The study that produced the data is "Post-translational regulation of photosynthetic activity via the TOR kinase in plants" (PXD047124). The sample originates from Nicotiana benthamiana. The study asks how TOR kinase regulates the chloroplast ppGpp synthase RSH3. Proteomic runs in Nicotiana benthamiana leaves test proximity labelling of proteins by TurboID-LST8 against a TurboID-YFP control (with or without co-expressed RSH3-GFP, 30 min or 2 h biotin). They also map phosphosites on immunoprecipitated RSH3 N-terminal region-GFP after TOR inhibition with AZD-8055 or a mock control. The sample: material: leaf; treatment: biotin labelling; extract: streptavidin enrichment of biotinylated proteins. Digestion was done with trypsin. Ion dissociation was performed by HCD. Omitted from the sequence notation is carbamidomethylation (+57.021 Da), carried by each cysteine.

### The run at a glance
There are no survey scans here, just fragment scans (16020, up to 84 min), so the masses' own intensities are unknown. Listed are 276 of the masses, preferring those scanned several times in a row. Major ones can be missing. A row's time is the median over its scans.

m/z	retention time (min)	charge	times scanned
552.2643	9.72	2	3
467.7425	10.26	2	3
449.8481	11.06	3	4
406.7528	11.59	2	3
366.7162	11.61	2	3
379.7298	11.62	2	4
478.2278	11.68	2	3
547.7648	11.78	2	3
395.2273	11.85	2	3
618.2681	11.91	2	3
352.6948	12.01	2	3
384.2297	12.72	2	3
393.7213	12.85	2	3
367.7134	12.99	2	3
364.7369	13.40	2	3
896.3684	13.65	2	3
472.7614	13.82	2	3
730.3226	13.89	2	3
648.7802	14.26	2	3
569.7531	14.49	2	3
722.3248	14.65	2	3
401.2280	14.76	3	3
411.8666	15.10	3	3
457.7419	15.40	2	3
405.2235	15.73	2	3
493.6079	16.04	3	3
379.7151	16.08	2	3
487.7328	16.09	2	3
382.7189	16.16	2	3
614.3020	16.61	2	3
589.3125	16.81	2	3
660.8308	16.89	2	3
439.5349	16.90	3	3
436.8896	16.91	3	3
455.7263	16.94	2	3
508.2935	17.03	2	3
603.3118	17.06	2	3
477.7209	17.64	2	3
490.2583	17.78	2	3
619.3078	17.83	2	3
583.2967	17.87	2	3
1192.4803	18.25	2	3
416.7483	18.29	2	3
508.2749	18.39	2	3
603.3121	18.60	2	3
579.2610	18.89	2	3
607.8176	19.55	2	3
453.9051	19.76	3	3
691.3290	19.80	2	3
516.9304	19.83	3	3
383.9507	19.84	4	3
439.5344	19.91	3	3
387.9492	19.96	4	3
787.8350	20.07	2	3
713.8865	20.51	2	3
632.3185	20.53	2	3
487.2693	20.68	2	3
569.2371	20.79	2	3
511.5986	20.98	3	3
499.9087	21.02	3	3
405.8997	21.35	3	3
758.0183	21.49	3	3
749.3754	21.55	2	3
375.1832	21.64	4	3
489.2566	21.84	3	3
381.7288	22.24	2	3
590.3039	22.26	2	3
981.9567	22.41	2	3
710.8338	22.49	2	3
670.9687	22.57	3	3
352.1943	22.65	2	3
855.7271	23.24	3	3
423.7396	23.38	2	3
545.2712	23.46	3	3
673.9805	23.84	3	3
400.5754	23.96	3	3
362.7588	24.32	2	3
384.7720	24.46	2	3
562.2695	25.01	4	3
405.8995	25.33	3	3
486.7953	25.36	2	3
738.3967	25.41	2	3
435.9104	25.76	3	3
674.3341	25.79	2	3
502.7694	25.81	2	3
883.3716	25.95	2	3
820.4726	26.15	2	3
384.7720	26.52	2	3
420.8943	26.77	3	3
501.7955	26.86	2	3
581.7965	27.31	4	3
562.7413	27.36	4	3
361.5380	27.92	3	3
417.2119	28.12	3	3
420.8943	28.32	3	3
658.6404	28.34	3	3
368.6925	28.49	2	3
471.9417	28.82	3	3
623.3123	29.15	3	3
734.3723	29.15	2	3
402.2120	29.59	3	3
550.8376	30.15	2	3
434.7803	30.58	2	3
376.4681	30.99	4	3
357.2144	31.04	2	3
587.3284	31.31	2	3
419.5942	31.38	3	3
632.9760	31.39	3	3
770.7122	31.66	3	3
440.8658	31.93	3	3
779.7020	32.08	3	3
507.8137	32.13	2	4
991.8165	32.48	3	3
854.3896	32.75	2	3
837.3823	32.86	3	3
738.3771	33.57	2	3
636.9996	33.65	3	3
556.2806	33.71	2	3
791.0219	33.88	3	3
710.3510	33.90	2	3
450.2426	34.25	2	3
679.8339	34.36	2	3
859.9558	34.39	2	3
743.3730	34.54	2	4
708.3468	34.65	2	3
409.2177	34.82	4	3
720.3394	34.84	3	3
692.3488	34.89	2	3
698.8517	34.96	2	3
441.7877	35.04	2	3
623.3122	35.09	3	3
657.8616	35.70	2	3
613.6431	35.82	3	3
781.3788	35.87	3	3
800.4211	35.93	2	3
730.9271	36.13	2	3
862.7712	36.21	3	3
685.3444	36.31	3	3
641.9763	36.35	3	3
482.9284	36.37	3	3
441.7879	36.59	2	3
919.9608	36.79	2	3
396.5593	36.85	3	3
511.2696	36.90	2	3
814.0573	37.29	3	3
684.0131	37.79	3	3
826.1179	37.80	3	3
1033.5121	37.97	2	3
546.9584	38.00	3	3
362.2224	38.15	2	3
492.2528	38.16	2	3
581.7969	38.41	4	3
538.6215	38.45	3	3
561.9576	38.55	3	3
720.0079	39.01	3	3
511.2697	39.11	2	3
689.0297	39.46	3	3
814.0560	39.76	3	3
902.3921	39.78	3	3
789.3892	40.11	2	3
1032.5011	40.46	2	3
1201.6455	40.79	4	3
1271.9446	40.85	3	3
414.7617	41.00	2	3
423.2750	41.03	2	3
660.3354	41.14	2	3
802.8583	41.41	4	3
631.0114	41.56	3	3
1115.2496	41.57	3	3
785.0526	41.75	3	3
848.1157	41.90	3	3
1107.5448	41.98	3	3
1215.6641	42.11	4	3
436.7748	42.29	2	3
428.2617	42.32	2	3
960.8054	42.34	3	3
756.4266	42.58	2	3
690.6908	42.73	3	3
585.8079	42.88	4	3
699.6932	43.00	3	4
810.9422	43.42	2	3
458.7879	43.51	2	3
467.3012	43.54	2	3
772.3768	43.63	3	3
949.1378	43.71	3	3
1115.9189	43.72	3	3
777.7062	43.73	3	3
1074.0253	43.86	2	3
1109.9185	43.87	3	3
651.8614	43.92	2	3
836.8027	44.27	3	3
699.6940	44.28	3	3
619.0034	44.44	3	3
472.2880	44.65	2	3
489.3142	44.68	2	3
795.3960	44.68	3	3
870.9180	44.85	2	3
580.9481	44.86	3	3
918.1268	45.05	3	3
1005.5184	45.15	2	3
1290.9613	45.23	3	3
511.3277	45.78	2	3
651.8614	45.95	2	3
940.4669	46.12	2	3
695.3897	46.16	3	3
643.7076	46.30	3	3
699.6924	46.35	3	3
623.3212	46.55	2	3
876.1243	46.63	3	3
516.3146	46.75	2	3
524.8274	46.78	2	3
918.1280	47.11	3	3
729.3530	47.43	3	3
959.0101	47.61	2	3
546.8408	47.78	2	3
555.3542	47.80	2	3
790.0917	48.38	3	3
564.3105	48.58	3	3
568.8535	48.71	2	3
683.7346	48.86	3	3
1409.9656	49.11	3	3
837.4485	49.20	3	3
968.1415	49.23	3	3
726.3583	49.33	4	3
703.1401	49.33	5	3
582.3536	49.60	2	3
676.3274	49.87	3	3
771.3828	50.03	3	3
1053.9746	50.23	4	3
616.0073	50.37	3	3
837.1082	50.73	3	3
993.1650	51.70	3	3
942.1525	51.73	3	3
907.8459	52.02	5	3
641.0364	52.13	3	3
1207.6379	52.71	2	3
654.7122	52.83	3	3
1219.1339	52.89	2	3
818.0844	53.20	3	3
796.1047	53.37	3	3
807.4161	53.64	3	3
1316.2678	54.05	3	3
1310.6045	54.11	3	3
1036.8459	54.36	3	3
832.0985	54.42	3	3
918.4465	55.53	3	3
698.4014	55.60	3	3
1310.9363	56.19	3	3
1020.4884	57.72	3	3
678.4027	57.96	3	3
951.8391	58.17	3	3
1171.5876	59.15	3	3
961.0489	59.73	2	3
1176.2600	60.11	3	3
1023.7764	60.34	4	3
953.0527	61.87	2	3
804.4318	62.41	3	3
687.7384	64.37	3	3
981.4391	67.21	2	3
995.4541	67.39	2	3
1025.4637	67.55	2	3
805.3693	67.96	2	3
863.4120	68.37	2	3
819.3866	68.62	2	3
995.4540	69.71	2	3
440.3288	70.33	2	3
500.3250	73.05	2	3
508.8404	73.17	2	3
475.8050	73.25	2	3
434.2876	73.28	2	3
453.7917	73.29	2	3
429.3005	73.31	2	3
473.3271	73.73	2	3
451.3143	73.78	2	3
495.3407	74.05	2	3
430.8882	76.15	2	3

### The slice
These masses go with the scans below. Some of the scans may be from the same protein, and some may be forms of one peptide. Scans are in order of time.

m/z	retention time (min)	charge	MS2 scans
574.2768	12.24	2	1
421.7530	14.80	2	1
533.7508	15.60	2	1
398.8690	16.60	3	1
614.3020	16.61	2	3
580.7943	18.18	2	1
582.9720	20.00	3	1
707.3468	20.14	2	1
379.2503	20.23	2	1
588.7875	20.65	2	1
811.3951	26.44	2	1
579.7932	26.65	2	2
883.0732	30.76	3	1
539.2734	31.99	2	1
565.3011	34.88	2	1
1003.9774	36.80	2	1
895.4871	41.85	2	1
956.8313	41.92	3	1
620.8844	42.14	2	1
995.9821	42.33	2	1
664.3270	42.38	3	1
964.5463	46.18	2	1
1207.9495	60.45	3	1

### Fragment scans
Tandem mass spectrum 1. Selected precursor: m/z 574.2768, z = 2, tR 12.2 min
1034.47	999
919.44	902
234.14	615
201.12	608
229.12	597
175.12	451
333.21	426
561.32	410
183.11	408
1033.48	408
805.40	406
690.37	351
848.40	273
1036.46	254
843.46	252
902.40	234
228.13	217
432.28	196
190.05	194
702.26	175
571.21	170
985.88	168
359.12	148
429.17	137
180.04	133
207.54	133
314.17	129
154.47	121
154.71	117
Putative peptide: LDNDEEVVSK - near certain, 99%
What each peak is: a2 (201.12) | b2 (229.12) | y2 (234.14) | y3 (333.21) | int(NDE) (359.12) | y4 (432.28) | y5 (561.32) | y6 (690.37) | y7 (805.40) | y8 (919.44) | y9 (1034.47)

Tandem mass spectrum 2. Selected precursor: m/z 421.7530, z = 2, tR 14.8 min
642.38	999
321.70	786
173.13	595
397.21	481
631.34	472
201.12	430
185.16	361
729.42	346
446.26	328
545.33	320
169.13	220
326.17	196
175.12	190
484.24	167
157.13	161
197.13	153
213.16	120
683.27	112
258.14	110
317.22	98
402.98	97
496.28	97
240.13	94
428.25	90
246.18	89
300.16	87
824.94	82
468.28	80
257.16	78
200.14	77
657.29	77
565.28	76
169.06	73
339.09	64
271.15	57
Putative peptide: ISPVEAVK - near certain, 99%
What each peak is: int(PV-CO) (169.13) | a2 (173.13) | int(PV) (197.13) | b2 (201.12) | y2 (246.18) | int(VEA) (300.16) | y3 (317.22) | y6++ (321.70) | int(PVE) (326.17) | int(PVEA) (397.21) | y4-H2O (428.25) | y4 (446.26) | int(PVEAV) (496.28) | y5 (545.33) | y6 (642.38) | y7 (729.42)

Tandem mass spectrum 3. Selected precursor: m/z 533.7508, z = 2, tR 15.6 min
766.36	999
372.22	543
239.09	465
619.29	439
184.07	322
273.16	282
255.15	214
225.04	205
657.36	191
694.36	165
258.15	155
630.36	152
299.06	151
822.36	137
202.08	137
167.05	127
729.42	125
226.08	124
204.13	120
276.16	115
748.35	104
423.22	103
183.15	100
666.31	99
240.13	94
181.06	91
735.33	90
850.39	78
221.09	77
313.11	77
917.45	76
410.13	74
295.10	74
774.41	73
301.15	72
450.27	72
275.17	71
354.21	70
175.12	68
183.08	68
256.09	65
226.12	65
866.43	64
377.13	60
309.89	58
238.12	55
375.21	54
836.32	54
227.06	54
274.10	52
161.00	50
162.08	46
Putative peptide: GSGVFSCPAGK - near certain, 99%
What each peak is: b3-H2O (184.07) | b3 (202.08) | y2 (204.13) | int(PAG) (226.12) | y3-NH3 (258.15) | a4 (273.16) | y3 (275.17) | b4 (301.15) | y4 (372.22) | y6 (619.29) | y7-H2O (748.35) | y7 (766.36)

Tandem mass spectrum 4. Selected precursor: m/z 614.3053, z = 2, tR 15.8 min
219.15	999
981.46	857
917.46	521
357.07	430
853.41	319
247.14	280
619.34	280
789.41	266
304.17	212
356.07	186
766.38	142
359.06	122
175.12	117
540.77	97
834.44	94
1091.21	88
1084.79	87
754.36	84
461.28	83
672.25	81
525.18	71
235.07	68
Putative peptide: FVGASM(ox)GTSNLK - near certain, 99%
What each peak is: a2 (219.15) | int(SM(ox)) (235.07) | b2 (247.14) | b3 (304.17) | y4 (461.28) | y11++ (540.77) | y6 (619.34) | y7 (766.38) | y8-CH4SO (789.41) | y8 (853.41) | y10-CH4SO (917.46) | y10 (981.46)

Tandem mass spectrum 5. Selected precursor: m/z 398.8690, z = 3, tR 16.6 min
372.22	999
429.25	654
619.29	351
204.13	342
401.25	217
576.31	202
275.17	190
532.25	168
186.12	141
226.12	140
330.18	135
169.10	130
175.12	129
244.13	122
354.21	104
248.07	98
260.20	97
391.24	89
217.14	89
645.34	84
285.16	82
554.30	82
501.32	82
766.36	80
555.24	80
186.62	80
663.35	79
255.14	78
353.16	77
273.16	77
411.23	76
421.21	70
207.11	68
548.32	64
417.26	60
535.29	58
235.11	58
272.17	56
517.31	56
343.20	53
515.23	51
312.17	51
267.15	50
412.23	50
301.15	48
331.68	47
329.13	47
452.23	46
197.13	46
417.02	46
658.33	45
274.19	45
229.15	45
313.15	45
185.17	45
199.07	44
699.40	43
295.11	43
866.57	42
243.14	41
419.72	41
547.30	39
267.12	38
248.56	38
Relative to scan 3, this peptide measures about 128.10 Da heavier. The peaks in common include scan 3's y2, y3, y4, y6 and y7. Moved by the same mass: scan 3's b3 to 330.18 (b4 here), b4 to 429.25 (b5 here).
Putative peptide: KGSGVFSCPAGK - near certain, 99%
What each peak is: b2-NH3 (169.10) | b2 (186.12) | y4++ (186.62) | y2 (204.13) | int(FS-CO) (207.11) | int(PAG) (226.12) | int(FS) (235.11) | int(SGV) (244.13) | int(SC) (248.07) | b3-H2O (255.14) | b3 (273.16) | y3 (275.17) | int(GSGV) (301.15) | b4-H2O (312.17) | b4-NH3 (313.15) | int(CPA) (329.13) | b4 (330.18) | y4-H2O (354.21) | y4 (372.22) | a5 (401.25) | b5-H2O (411.23) | b5 (429.25) | y5-NH3 (515.23) | y5 (532.25) | a6 (548.32) | b6 (576.31) | y6 (619.29) | b7 (663.35) | y7 (766.36)

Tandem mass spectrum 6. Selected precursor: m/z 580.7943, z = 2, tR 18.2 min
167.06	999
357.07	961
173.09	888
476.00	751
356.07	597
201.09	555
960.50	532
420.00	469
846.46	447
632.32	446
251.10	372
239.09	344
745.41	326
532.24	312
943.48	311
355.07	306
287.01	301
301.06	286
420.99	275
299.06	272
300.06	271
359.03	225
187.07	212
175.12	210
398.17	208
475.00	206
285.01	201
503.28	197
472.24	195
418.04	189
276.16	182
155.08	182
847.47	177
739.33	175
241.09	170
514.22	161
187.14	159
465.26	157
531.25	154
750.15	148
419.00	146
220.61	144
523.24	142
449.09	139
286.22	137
Putative peptide: AENTLENLEK - near certain, 99%
What each peak is: a2 (173.09) | b2 (201.09) | y2 (276.16) | b4-H2O (398.17) | y8-NH3++ (472.24) | y4 (503.28) | y5 (632.32) | y6 (745.41) | y7 (846.46) | y8-NH3 (943.48) | y8 (960.50)

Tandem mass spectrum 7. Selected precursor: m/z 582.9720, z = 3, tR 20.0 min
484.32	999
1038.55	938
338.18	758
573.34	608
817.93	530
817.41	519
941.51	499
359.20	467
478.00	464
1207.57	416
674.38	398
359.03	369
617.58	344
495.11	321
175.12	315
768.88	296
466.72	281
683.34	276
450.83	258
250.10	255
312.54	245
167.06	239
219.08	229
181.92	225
Putative peptide: IPSKNPSEGYTTLPSR - very likely, 90%
What each peak is: y1 (175.12) | y3 (359.20) | y5 (573.34) | y6 (674.38) | y14++ (768.88) | y15++ (817.41) | y11 (1207.57)

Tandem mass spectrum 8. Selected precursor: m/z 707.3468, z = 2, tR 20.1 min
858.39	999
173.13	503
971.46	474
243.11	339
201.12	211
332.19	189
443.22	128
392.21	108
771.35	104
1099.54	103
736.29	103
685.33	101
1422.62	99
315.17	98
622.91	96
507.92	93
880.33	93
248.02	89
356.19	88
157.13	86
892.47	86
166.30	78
Putative peptide: SLNQISSYESSAK - near certain, 99%
What each peak is: a2 (173.13) | b2 (201.12) | int(NQ) (243.11) | b3 (315.17) | int(LNQ) (356.19) | y4 (392.21) | b4 (443.22) | y7 (771.35) | y8 (858.39) | y9 (971.46) | y10 (1099.54)

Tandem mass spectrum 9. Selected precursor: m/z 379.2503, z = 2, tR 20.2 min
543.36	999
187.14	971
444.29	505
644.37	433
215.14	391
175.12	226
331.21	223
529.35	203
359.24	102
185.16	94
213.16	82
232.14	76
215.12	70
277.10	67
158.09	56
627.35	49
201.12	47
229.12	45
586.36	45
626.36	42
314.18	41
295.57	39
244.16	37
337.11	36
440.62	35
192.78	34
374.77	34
Putative peptide: TLVLVGR - near certain, 99%
What each peak is: y1-NH3 (158.09) | y1 (175.12) | int(LV-CO) (185.16) | a2 (187.14) | int(LV) (213.16) | y2-NH3 (215.12) | b2 (215.14) | y2 (232.14) | y3-NH3 (314.18) | y3 (331.21) | y4 (444.29) | y5 (543.36)

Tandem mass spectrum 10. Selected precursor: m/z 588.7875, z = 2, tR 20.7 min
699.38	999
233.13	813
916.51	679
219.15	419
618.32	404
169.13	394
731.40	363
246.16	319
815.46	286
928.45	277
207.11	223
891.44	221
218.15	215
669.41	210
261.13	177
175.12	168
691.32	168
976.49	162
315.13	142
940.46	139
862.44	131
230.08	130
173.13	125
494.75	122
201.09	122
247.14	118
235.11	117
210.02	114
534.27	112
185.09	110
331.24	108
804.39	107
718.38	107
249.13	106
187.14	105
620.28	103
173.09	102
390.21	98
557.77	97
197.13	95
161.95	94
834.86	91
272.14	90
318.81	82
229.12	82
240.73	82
Putative peptide: AENMLLDTNR - near certain, 99%
What each peak is: a2 (173.09) | y1 (175.12) | b2 (201.09) | y2-NH3 (272.14) | b3 (315.13) | y3 (390.21) | y5 (618.32) | y6 (731.40) | y7 (862.44) | y8 (976.49)

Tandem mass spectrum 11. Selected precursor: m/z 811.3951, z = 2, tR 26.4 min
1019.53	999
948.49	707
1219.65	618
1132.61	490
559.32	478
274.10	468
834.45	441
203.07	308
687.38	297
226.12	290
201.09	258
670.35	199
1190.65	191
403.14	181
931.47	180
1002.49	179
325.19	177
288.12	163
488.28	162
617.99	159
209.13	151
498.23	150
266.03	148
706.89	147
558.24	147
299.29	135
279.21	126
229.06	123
Putative peptide: SDAESLANFQANNIK - near certain, 99%
What each peak is: int(AE) (201.09) | b2 (203.07) | b3 (274.10) | int(AES) (288.12) | b4 (403.14) | y4 (488.28) | y5 (559.32) | y6-NH3 (670.35) | y6 (687.38) | y7 (834.45) | y8-NH3 (931.47) | y8 (948.49) | y9-NH3 (1002.49) | y9 (1019.53) | y10 (1132.61) | y11 (1219.65)

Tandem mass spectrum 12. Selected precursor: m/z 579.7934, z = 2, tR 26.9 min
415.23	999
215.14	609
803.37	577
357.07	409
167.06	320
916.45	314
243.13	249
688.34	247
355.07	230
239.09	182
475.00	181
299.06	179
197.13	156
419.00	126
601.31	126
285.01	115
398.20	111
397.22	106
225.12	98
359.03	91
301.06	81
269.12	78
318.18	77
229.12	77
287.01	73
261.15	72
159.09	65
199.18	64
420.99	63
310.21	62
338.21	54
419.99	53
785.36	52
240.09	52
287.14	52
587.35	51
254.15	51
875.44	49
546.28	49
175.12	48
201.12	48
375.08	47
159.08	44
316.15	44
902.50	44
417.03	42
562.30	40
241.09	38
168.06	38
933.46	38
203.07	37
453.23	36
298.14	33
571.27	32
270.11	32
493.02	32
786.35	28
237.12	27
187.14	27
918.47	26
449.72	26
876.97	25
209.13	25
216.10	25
Putative peptide: ELIDSWPGNK - near certain, 99%
What each peak is: W immonium (159.09) | int(ID-CO) (201.12) | int(DS) (203.07) | a2 (215.14) | b2-H2O (225.12) | int(ID) (229.12) | b2 (243.13) | y2 (261.15) | int(PGN) (269.12) | int(IDS-H2O) (298.14) | int(IDS) (316.15) | y3 (318.18) | b3-H2O (338.21) | y4-H2O (397.22) | y4-NH3 (398.20) | y4 (415.23) | y8-H2O++ (449.72) | b4-H2O (453.23) | precursor-NH3++ (571.27) | y5 (601.31) | y6 (688.34) | y7-H2O (785.36) | y7-NH3 (786.35) | y7 (803.37) | y8 (916.45)

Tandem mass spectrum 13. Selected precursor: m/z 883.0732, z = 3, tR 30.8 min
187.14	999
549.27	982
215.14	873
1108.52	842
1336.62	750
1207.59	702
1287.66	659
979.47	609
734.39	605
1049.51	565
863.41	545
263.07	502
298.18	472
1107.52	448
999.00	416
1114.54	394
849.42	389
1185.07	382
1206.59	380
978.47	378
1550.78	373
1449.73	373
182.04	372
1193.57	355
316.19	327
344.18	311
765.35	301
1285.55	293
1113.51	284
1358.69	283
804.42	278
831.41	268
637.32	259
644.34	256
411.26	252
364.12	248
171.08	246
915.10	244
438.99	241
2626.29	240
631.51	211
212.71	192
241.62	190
Putative peptide: DM(ox)TGETGTLGYM(ox)APEVLDGKPYNR - very likely, 90%
What each peak is: b2 (263.07) | b3 (364.12) | y4 (549.27) | y11++ (644.34) | y6 (734.39) | y7-H2O (831.41) | y7 (849.42) | y15++ (863.41) | y18++ (999.00) | y19++ (1049.51) | y11 (1287.66) | y12 (1358.69)

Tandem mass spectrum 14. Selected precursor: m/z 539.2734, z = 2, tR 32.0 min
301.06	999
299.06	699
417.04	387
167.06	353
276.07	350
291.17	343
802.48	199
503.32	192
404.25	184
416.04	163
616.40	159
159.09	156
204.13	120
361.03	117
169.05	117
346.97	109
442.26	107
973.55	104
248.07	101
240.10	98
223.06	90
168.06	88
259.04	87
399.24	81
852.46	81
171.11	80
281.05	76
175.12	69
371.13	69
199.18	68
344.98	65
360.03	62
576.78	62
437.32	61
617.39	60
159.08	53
Putative peptide: DCWLVISGK - near certain, 99%
What each peak is: W immonium (159.09) | y2 (204.13) | a2 (248.07) | b2 (276.07) | y3 (291.17) | int(WLV) (399.24) | y4 (404.25) | y5 (503.32) | y6 (616.40) | y7 (802.48)

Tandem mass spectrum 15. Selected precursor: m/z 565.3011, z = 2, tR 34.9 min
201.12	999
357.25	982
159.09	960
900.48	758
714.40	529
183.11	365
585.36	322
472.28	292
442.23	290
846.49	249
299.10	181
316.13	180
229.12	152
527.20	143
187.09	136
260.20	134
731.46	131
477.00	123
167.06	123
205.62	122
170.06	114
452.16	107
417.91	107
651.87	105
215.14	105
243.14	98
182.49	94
Putative peptide: EVWEIDPLK picked at isotope +1 - near certain, 99%
What each peak is: W immonium (159.09) | a2 (201.12) | int(EI-CO) (215.14) | b2 (229.12) | int(EI) (243.14) | y2 (260.20) | int(WE) (316.13) | y3 (357.25) | y7-NH3++ (442.23) | y4 (472.28) | y5 (585.36) | y6 (714.40) | y7 (900.48)

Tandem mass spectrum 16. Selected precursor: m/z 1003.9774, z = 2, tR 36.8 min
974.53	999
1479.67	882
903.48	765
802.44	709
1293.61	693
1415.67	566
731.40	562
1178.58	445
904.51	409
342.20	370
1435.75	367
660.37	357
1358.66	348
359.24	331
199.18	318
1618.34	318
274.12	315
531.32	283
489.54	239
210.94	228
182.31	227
Putative peptide: LLDWGEDGM(ox)ATAAETAALR - near certain, 99%
What each peak is: a2 (199.18) | b3 (342.20) | y3 (359.24) | y6 (660.37) | y7 (731.40) | y8 (802.44) | y9 (903.48) | y10 (974.53) | y12 (1178.58) | y13 (1293.61) | y14-CH4SO (1358.66) | y15-CH4SO (1415.67) | y15 (1479.67)

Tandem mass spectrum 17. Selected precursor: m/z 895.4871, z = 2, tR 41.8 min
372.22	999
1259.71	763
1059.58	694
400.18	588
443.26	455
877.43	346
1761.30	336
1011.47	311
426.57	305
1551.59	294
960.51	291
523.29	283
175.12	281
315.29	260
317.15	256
Putative peptide: SSAATISLVQFIEAPQK - very likely, 90%
What each peak is: b4 (317.15) | y3 (372.22) | b5-H2O (400.18) | y4 (443.26) | y8 (960.51) | y9 (1059.58) | y11 (1259.71)

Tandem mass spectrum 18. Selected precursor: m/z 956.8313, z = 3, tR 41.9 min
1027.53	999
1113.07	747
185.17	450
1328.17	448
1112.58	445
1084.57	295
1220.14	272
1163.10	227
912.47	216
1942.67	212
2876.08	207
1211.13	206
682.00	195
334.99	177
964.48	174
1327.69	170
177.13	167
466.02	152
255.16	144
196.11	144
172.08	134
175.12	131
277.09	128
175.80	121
Putative peptide: VISENTGITEEQAAAVGLLADLPERDR picked at isotope +1 - very likely, 90%
What each peak is: y1 (175.12) | a2 (185.17) | y17++ (912.47) | y19++ (1027.53) | y9 (1084.57) | y21++ (1112.58) | y21++ M+1 (1113.07) | y22++ (1163.10) | y23-H2O++ (1211.13) | y23++ (1220.14) | y25++ (1328.17)

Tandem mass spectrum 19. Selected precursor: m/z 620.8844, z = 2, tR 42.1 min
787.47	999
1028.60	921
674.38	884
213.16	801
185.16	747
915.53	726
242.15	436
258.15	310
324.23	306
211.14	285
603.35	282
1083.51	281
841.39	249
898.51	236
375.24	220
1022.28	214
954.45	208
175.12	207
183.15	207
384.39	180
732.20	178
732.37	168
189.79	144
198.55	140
Putative peptide: IVIQLALDLSR - near certain, 99%
What each peak is: y1 (175.12) | a2 (185.16) | b2 (213.16) | int(IQ) (242.15) | y3 (375.24) | y5 (603.35) | y6 (674.38) | y7 (787.47) | y8-NH3 (898.51) | y8 (915.53) | y9 (1028.60)

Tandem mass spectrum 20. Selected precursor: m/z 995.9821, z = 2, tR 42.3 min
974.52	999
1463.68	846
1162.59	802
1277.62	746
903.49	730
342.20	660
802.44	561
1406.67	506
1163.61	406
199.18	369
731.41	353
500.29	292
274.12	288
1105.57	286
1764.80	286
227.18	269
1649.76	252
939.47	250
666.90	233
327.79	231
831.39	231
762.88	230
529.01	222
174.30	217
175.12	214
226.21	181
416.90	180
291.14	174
Compared with scan 16, the neutral mass is about 15.99 Da lighter. Shared peaks include that scan's b3, y7, y8, y9 and y10. Shifted by that mass: that scan's y12 to 1162.59, y13 to 1277.62, y15 to 1463.68.
Putative peptide: LLDWGEDGMATAAETAALR - near certain, 99%
What each peak is: y1 (175.12) | a2 (199.18) | b2 (227.18) | b3 (342.20) | y7 (731.41) | y8 (802.44) | y9 (903.49) | y10 (974.52) | y11 (1105.57) | y12 (1162.59) | y13 (1277.62) | y14 (1406.67) | y15 (1463.68) | y16 (1649.76) | y17 (1764.80)

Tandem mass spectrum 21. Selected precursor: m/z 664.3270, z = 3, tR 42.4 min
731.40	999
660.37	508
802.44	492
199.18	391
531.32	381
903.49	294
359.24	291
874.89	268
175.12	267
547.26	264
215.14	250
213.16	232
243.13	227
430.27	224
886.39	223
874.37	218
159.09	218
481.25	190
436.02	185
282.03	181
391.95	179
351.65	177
Same neutral mass as scan 20, in a different charge state and at about the same time. Shared peaks include scan 20's y1, y7, y8 and y9.
Putative peptide: LLDWGEDGMATAAETAALR - very likely, 90%
What each peak is: W immonium (159.09) | y1 (175.12) | a2 (199.18) | y3 (359.24) | y4 (430.27) | y5 (531.32) | y6 (660.37) | y7 (731.40) | y8 (802.44) | y17-NH3++ (874.37) | b8 (886.39) | y9 (903.49)

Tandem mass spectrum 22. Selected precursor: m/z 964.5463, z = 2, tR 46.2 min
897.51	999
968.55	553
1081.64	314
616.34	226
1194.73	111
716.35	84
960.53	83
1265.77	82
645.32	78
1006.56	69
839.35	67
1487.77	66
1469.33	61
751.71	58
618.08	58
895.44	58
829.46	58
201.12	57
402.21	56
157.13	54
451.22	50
Putative peptide: SLVFSEALLAPAIPSVSAR - very likely, 90%
What each peak is: b2 (201.12) | y6 (616.34) | b6-H2O (645.32) | b7-H2O (716.35) | y9 (897.51) | b9 (960.53) | y10 (968.55) | y11 (1081.64) | y12 (1194.73) | y13 (1265.77)

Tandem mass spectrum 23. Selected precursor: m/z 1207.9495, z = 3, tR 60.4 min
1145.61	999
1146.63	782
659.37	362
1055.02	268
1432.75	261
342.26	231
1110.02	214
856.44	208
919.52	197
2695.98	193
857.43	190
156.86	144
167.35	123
Putative peptide: TVLEDGQILDVIDTPGLFDFSAEPEFIGNEIVK picked at isotope +1 - toss-up, 60%
What each peak is: y6 (659.37) | b8 (856.44) | y8 (919.52) | y19++ (1055.02) | y10 (1145.61) | y13 (1432.75)

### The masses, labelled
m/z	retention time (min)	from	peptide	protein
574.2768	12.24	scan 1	LDNDEEVVSK	HT1
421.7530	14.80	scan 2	ISPVEAVK	Reticulon-like protein (A0A1U7VC26)
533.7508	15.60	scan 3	GSGVFSCPAGK	Uncharacterized protein LOC104248996 (A0A1U7YY57)
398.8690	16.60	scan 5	KGSGVFSCPAGK	Uncharacterized protein LOC104248996 (A0A1U7YY57)
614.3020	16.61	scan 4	FVGASM(ox)GTSNLK	HT1
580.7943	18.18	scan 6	AENTLENLEK	RING-type E3 ubiquitin transferase (A0A1U7X2F8)
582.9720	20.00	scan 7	IPSKNPSEGYTTLPSR	HT1
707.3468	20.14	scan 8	SLNQISSYESSAK	RING-type E3 ubiquitin transferase (A0A1U7X2F8)
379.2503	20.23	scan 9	TLVLVGR	Protein AIG1 (A0A1U7W4D5)
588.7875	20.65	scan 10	AENMLLDTNR	HT1
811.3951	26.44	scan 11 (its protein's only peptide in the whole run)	SDAESLANFQANNIK	Uncharacterized protein LOC104212899 (A0A1U7V6G7) (rests on one peptide)
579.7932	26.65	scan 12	ELIDSWPGNK	Uncharacterized protein LOC104248996 (A0A1U7YY57)
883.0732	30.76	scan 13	DM(ox)TGETGTLGYM(ox)APEVLDGKPYNR	HT1
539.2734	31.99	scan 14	DCWLVISGK	Cytochrome b5 (P49098)
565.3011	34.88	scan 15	EVWEIDPLK picked at isotope +1	HT1
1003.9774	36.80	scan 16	LLDWGEDGM(ox)ATAAETAALR	HT1
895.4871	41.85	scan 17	SSAATISLVQFIEAPQK	RING-type E3 ubiquitin transferase (A0A1U7X2F8)
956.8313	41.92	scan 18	VISENTGITEEQAAAVGLLADLPERDR picked at isotope +1	RING-type E3 ubiquitin transferase (A0A1U7X2F8)
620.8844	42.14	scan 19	IVIQLALDLSR	HT1
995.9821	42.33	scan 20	LLDWGEDGMATAAETAALR	HT1
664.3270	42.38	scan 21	LLDWGEDGMATAAETAALR	HT1
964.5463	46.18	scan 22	SLVFSEALLAPAIPSVSAR	Dicarboxylate transporter 1, chloroplastic (A0A1U7WSM0)
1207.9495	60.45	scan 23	TVLEDGQILDVIDTPGLFDFSAEPEFIGNEIVK picked at isotope +1 (uncertain)	Protein AIG1 (A0A1U7W4D5), if the peptide is right

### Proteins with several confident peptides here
- Scans 1, 4, 7, 10, 13, 15, 16, 19, 20 and 21: 8 peptides of non-specific serine/threonine protein kinase (HT1, A0A1P8SF02, Nicotiana benthamiana). These scans cover residues 12-21, 83-91, 120-138, 159-186, 216-226, 243-252 and 271-294 of its 398 residues.
- Scans 3, 5 and 12: 3 peptides of Uncharacterized protein LOC104248996 (LOC104248996, A0A1U7YY57, Nicotiana sylvestris). These scans cover residues 60-71 and 99-108 of its 292 residues.
- Scans 6, 8, 17 and 18: 4 peptides of RING-type E3 ubiquitin transferase (LOC104234470, A0A1U7X2F8, Nicotiana sylvestris). These scans cover residues 256-265, 340-352, 456-472 and 510-536 of its 813 residues.